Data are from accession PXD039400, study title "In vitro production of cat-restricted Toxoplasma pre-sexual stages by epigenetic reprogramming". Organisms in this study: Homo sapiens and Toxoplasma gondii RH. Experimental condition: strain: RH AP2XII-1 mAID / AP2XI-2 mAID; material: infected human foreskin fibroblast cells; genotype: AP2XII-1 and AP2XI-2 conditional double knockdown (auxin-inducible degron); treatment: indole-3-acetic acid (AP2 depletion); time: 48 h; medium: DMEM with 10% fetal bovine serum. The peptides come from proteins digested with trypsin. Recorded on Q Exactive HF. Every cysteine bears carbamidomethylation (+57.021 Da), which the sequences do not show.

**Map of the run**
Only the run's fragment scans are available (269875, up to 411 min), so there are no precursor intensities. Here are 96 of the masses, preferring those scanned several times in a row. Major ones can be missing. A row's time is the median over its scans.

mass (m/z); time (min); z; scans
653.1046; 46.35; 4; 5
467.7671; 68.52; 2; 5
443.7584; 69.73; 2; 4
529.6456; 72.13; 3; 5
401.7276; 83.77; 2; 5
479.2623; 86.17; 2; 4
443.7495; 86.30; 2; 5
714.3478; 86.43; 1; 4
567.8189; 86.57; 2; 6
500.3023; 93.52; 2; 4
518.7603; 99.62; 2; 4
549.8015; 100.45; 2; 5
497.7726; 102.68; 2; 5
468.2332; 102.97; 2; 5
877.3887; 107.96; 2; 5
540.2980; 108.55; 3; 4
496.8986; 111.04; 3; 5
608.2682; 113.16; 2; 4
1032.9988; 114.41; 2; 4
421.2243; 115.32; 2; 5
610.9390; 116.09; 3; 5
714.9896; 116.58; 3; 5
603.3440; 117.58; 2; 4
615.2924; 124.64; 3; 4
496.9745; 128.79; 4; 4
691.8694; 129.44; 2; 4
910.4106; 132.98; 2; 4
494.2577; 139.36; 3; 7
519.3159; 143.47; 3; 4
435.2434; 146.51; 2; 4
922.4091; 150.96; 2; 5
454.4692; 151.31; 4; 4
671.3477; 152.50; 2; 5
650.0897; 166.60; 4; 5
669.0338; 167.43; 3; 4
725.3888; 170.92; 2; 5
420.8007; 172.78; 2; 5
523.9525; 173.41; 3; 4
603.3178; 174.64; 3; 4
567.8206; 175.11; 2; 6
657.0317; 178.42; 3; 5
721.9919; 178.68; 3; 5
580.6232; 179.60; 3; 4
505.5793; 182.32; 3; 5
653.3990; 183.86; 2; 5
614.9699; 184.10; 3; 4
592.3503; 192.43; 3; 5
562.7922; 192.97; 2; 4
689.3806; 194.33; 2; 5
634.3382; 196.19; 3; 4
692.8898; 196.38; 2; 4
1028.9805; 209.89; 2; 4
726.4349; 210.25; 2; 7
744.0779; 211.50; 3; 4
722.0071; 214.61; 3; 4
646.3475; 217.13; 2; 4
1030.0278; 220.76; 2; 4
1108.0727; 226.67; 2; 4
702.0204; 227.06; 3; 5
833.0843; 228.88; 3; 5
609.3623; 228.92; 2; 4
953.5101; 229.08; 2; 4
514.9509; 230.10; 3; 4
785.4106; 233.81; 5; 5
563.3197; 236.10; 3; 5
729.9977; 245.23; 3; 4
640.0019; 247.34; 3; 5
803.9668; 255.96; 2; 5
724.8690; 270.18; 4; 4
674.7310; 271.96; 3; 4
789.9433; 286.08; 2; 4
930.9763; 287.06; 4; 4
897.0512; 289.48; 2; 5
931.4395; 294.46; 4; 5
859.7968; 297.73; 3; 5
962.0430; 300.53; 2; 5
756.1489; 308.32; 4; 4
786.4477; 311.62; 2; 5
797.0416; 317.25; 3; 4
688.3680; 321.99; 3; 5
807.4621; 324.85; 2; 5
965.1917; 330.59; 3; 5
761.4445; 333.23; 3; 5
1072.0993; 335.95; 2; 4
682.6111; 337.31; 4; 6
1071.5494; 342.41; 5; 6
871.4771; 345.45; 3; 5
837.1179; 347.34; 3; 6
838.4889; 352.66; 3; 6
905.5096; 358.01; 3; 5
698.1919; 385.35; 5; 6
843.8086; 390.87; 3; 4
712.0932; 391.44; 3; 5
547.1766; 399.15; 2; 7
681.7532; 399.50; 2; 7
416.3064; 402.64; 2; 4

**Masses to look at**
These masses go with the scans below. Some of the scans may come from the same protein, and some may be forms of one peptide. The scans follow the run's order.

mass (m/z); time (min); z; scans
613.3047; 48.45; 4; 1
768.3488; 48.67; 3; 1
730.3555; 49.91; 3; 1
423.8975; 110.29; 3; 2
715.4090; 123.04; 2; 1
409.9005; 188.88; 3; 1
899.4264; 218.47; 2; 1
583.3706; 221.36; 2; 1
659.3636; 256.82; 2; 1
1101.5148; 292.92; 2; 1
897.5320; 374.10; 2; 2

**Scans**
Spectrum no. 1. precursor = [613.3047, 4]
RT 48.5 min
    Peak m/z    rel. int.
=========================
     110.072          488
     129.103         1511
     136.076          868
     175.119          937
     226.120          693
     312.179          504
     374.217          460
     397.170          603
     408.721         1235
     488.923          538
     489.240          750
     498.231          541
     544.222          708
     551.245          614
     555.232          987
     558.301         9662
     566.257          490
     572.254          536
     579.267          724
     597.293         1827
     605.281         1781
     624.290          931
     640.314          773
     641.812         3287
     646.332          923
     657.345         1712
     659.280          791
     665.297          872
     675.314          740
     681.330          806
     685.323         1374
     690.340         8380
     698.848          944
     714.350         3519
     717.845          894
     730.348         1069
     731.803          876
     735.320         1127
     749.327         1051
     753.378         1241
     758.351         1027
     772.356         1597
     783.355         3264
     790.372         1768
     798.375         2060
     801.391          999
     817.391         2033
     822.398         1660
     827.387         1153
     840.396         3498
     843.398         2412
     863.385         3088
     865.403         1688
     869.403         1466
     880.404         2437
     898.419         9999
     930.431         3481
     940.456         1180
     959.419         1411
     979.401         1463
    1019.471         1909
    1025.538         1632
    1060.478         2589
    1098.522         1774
Top candidate: LTSSKPPSDASPPSSLGGGSAQEHR
Reliability: probable
Assigned peaks: y_9 at 898.419; y_14^2+ at 690.340; y_13^2+ at 641.812; y_9-H2O at 880.404; y_11 at 1098.522; y_1 at 175.119; y_14-H2O^2+ at 681.330; y_5 at 640.314; internal PPSD at 397.170; y_2 at 312.179; imm(H) at 110.072

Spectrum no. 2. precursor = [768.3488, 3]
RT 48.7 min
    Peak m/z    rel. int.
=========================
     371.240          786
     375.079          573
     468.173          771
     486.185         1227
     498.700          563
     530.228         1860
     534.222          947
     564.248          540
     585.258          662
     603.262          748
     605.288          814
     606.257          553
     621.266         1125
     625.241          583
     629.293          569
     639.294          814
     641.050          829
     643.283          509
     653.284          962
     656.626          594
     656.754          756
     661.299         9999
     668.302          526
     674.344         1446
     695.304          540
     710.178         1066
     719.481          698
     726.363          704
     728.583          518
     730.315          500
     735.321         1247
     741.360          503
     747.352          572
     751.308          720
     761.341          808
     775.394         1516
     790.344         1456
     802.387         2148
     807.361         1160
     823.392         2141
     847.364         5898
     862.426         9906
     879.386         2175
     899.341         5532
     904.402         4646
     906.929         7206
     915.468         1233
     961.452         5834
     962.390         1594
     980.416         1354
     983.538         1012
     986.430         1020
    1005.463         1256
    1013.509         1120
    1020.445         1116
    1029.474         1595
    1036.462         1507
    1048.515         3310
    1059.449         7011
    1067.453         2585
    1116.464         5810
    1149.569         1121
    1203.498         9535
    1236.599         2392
Top candidate: ACSGAGHSGNPASTSVSTSTDVPR
Reliability: probable
Assigned peaks: y_8 at 862.426; b_10 at 899.341; y_10 at 1048.515; y_12 at 1236.599; y_17-NH3^2+ at 823.392; y_7 at 775.394; y_6 at 674.344; y_11 at 1149.569; b_12^2+ at 534.222; y_3 at 371.240; b_11^2+ at 498.700

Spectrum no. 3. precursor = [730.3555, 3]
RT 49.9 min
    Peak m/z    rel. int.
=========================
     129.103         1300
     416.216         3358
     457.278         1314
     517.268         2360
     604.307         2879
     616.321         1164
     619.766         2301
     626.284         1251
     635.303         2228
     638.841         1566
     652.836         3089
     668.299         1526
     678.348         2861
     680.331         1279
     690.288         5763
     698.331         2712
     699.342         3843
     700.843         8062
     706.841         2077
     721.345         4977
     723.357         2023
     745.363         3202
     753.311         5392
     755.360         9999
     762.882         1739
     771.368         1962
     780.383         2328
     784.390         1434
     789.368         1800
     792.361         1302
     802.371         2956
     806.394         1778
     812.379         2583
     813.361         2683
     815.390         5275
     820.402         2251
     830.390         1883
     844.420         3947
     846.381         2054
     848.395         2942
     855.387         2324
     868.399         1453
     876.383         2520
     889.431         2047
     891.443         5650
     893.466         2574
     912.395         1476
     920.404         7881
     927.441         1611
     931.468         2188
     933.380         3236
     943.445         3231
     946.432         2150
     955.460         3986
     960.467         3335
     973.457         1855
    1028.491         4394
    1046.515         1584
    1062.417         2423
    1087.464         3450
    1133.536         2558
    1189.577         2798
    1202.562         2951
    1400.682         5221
Top candidate: TDASALAGTPTSSHAVTSNTGGGK selected as M+1
Reliability: probable
Assigned peaks: y_15^2+ at 700.843; y_10 at 891.443; y_18^2+ at 815.390; y_15 at 1400.682; y_8 at 721.345; y_11 at 1028.491; b_21-H2O^2+ at 955.460; y_13 at 1202.562; y_9 at 820.402; y_17-NH3^2+ at 771.368; y_18-H2O^2+ at 806.394; b_20-NH3^2+ at 927.441; y_1-H2O at 129.103

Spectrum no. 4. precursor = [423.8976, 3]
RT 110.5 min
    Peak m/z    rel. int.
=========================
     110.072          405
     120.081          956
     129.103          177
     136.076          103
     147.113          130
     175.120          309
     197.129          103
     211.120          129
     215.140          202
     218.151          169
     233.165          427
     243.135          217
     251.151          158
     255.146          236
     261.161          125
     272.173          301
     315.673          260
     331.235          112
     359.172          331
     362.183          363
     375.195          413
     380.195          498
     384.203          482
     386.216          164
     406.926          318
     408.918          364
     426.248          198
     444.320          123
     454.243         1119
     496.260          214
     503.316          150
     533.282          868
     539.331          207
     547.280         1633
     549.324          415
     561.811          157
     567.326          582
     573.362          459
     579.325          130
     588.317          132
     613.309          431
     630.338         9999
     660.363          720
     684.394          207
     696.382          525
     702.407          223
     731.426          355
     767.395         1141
Top candidate: FIELHPFNPR
Reliability: confident
Assigned peaks: y_5 at 630.338; y_6 at 767.395; imm(F) at 120.081; y_4 at 533.282; internal ELH at 380.195; y_6^2+ at 384.203; y_5-NH3 at 613.309; a_2 at 233.165; imm(H) at 110.072; internal ELH-H2O at 362.183; internal PFN at 359.172; y_1 at 175.120; y_2 at 272.173; y_5^2+ at 315.673; y_2-NH3 at 255.146; internal IE at 243.135; y_8-H2O^2+ at 496.260; internal IE-CO at 215.140; y_3 at 386.216; internal LH at 251.151; y_9^2+ at 561.811; b_2 at 261.161

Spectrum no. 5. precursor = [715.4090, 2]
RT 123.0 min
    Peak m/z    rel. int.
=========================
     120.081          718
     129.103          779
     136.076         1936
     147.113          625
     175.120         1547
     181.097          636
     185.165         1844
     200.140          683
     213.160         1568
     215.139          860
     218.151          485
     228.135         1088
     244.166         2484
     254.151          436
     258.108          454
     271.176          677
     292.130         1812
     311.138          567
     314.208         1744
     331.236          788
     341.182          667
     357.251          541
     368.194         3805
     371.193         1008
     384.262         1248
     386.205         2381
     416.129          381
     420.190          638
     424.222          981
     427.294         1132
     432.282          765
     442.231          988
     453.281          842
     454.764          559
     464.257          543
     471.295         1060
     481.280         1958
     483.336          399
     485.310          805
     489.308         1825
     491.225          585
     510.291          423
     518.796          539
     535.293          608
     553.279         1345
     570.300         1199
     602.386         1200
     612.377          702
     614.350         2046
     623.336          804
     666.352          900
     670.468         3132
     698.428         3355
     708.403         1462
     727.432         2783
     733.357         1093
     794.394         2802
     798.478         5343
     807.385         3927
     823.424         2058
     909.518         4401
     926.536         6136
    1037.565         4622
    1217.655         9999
Top candidate: VIYQQALEQLPK
Reliability: confident
Assigned peaks: y_10 at 1217.655; y_8 at 926.536; y_7 at 798.478; y_9-NH3 at 1037.565; y_6 at 727.432; y_2 at 244.166; y_5 at 614.350; imm(Y) at 136.076; a_2 at 185.165; internal YQ at 292.130; b_2 at 213.160; internal LEQ at 371.193; internal QALE at 442.231; y_4 at 485.310; y_1-H2O at 129.103; internal YQQ at 420.190; y_1 at 147.113; internal YQQA at 491.225; y_8-H2O^2+ at 454.764; y_3 at 357.251; y_9-H2O^2+ at 518.796; internal EQ at 258.108

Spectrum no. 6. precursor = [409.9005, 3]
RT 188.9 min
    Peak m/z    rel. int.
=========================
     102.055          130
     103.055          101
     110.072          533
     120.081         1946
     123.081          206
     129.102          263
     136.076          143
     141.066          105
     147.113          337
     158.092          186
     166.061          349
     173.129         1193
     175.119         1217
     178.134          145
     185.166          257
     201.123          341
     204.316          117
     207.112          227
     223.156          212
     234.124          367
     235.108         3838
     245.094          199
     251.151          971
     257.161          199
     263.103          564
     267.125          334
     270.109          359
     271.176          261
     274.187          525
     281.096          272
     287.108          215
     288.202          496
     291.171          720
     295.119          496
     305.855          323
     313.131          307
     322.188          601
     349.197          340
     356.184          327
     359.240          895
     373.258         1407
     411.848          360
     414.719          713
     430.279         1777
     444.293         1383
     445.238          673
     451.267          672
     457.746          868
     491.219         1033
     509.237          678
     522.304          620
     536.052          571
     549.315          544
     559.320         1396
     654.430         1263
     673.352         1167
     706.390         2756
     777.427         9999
Top candidate: SLLHAFEAALR
Reliability: confident
Assigned peaks: y_7 at 777.427; y_6 at 706.390; imm(F) at 120.081; y_4 at 430.279; y_5 at 559.320; y_1 at 175.119; a_2 at 173.129; internal LH at 251.151; y_3 at 359.240; y_8^2+ at 457.746; b_4 at 451.267; b_5 at 522.304; internal LHA at 322.188; imm(H) at 110.072; y_2 at 288.202; b_2 at 201.123; y_2-NH3 at 271.176; internal LH-CO at 223.156; y_1-NH3 at 158.092; imm(E) at 102.055

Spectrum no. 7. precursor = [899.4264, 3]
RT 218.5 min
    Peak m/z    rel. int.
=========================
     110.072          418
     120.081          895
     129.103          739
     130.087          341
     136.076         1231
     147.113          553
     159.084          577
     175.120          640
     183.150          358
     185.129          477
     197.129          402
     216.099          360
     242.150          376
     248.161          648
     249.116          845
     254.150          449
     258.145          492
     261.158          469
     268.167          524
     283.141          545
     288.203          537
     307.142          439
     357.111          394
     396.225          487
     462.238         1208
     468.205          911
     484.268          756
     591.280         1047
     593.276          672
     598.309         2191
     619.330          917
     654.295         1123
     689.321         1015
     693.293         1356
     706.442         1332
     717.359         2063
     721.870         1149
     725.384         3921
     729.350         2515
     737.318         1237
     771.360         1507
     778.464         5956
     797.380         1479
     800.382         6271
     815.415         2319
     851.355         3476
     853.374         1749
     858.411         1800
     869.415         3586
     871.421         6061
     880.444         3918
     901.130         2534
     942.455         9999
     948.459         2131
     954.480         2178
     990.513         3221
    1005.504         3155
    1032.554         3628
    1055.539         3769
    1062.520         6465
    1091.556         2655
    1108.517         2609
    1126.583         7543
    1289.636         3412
Top candidate: IAVAEFVGCDNETYALAAAMGGTHAR selected as M+1
Reliability: likely
Other contenders: IAVAEFVGCDN[+0.9840]ETYALAAAMGGTHAR (unlikely)
Assigned peaks (best match): y_10 at 942.455; y_12 at 1126.583; y_8 at 800.382; y_9 at 871.421; y_11 at 1055.539; y_13 at 1289.636; y_7 at 729.350; y_6 at 598.309; imm(Y) at 136.076; imm(F) at 120.081; b_5 at 484.268; y_1 at 175.120; b_2 at 185.129; imm(H) at 110.072; internal AVA at 242.150; internal GGT at 216.099

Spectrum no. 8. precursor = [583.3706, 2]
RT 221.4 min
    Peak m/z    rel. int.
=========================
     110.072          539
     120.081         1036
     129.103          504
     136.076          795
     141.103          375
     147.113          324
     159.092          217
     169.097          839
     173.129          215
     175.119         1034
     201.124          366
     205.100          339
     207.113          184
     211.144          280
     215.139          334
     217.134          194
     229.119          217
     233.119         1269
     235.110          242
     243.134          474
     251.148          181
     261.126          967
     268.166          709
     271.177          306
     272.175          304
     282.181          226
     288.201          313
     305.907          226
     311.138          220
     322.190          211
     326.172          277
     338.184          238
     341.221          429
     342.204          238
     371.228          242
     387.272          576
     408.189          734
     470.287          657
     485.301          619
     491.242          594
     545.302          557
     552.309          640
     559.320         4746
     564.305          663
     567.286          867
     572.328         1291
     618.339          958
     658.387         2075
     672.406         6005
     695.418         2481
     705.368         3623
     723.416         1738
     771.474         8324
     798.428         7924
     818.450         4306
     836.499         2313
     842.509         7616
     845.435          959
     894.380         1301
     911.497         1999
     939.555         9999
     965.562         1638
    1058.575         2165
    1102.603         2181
Top candidate: LLPAVLGDIVR
Reliability: confident
Assigned peaks: y_9 at 939.555; y_7 at 771.474; y_8 at 842.509; y_6 at 672.406; y_5 at 559.320; y_1 at 175.119; internal PA at 169.097; internal PAV at 268.166; y_9^2+ at 470.287; y_3 at 387.272; internal AVLG at 341.221; internal PA-CO at 141.103; internal DI-CO at 201.124; internal LP at 211.144; internal LPA at 282.181; internal DI at 229.119

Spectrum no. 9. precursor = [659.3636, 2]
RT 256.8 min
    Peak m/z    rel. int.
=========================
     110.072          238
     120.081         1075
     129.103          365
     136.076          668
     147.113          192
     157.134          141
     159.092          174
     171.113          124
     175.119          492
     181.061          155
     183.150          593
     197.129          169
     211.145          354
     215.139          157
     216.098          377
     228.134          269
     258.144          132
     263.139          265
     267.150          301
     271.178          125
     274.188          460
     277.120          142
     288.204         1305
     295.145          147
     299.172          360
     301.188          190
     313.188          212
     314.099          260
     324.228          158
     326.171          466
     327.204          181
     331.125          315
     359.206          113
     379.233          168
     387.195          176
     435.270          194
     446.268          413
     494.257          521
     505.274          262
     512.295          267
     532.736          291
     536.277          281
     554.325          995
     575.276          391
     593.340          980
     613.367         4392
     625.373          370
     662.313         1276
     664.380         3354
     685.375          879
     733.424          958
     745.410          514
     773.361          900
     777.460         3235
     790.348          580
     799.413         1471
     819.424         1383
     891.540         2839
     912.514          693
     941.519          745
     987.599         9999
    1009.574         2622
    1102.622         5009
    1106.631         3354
Top candidate: SQDPLLAFLASR
Reliability: confident
Assigned peaks: y_9 at 987.599; y_10 at 1102.622; y_6 at 664.380; y_7 at 777.460; imm(F) at 120.081; y_5 at 593.340; internal PL-CO at 183.150; y_1 at 175.119; internal DPL at 326.171; y_4 at 446.268; b_2 at 216.098; internal PL at 211.145; b_3 at 331.125; b_3-NH3 at 314.099; internal PLL at 324.228
Another precursor seems to contribute: LGQLAAALQPPLADPLDLR, 3+, precursor 658.05. Ions: b_2 at 171.113; y_2 at 288.204; b_3 at 299.172; y_5 at 613.367; y_8 at 912.514; y_9 at 1009.574

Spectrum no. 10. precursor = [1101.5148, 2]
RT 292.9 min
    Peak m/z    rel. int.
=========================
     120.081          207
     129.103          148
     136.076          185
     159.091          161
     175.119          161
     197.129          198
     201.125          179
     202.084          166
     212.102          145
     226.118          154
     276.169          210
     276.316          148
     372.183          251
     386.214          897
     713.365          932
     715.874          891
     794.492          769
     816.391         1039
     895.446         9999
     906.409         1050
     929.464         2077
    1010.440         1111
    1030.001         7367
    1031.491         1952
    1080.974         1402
Top candidate: unassigned

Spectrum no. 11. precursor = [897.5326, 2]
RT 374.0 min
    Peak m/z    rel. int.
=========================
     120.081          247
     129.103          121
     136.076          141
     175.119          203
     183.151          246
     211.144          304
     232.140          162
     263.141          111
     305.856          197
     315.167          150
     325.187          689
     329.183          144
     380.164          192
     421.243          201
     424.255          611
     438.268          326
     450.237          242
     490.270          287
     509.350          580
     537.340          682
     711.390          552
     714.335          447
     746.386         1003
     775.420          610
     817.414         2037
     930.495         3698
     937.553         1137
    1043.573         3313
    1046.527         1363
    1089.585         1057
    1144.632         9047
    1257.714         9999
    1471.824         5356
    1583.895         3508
Top candidate: LPINVLTLLANVATEGR
Reliability: confident
Assigned peaks: y_12 at 1257.714; y_11 at 1144.632; y_9 at 930.495; y_15 at 1583.895; y_10 at 1043.573; y_8 at 817.414; y_7 at 746.386; internal PIN at 325.187; b_5 at 537.340; internal PINV at 424.255; b_4 at 438.268; b_2 at 211.144; a_2 at 183.151; y_1 at 175.119; b_4-NH3 at 421.243; y_2 at 232.140

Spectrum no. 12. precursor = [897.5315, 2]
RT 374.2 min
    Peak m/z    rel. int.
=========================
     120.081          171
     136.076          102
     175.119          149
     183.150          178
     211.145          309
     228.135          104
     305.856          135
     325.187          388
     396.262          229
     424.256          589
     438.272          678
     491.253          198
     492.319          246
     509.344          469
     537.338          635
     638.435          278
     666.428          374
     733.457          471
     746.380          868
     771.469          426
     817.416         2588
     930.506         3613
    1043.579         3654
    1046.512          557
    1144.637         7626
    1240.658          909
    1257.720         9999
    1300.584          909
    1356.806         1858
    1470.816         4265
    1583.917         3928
The same precursor as scan 11 and at about the same time. The peaks in common include that scan's y_1, y_7, y_8, y_9, y_10, y_11, y_12 and y_15.
Top candidate: LPINVLTLLANVATEGR
Reliability: confident
Assigned peaks: y_12 at 1257.720; y_11 at 1144.637; y_14 at 1470.816; y_15 at 1583.917; y_10 at 1043.579; y_9 at 930.506; y_8 at 817.416; y_13 at 1356.806; y_7 at 746.380; b_4 at 438.272; b_5 at 537.338; internal PINV at 424.256; b_7-H2O at 733.457; a_5 at 509.344; internal PIN at 325.187; b_2 at 211.145; a_2 at 183.150; y_1 at 175.119; internal IN at 228.135

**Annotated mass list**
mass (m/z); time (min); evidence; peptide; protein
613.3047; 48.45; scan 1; LTSSKPPSDASPPSSLGGGSAQEHR; Midasin (V4Z894)
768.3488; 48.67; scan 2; ACSGAGHSGNPASTSVSTSTDVPR; Midasin (V4Z894)
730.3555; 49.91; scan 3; TDASALAGTPTSSHAVTSNTGGGK selected as M+1; Midasin (V4Z894)
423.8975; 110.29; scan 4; FIELHPFNPR; Crooked neck-like protein 1, putative (A0A0F7V3Y6)
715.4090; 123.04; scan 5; VIYQQALEQLPK; Crooked neck-like protein 1, putative (A0A0F7V3Y6)
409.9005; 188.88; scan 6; SLLHAFEAALR; Midasin (V4Z894)
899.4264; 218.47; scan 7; IAVAEFVGCDNETYALAAAMGGTHAR selected as M+1 (uncertain); Midasin (V4Z894)
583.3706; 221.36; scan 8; LLPAVLGDIVR; Midasin (V4Z894)
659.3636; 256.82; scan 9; SQDPLLAFLASR; Midasin (V4Z894)
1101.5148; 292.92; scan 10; unknown; -
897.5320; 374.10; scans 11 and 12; LPINVLTLLANVATEGR; Midasin (V4Z894)

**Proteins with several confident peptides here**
- Scans 1, 2, 3, 6, 7, 8, 9, 11 and 12: 8 peptides of Midasin (TGVEG_242625, V4Z894, Toxoplasma gondii). These scans cover residues 532-543, 828-844, 1488-1511, 4132-4157, 4690-4700, 5836-5859, 7482-7506 and 9010-9020 of its 9030 residues.
- Scans 4 and 5: 2 peptides of Crooked neck-like protein 1, putative (BN1205_016310, A0A0F7V3Y6, Toxoplasma gondii). These scans cover residues 418-429 and 616-625 of its 815 residues.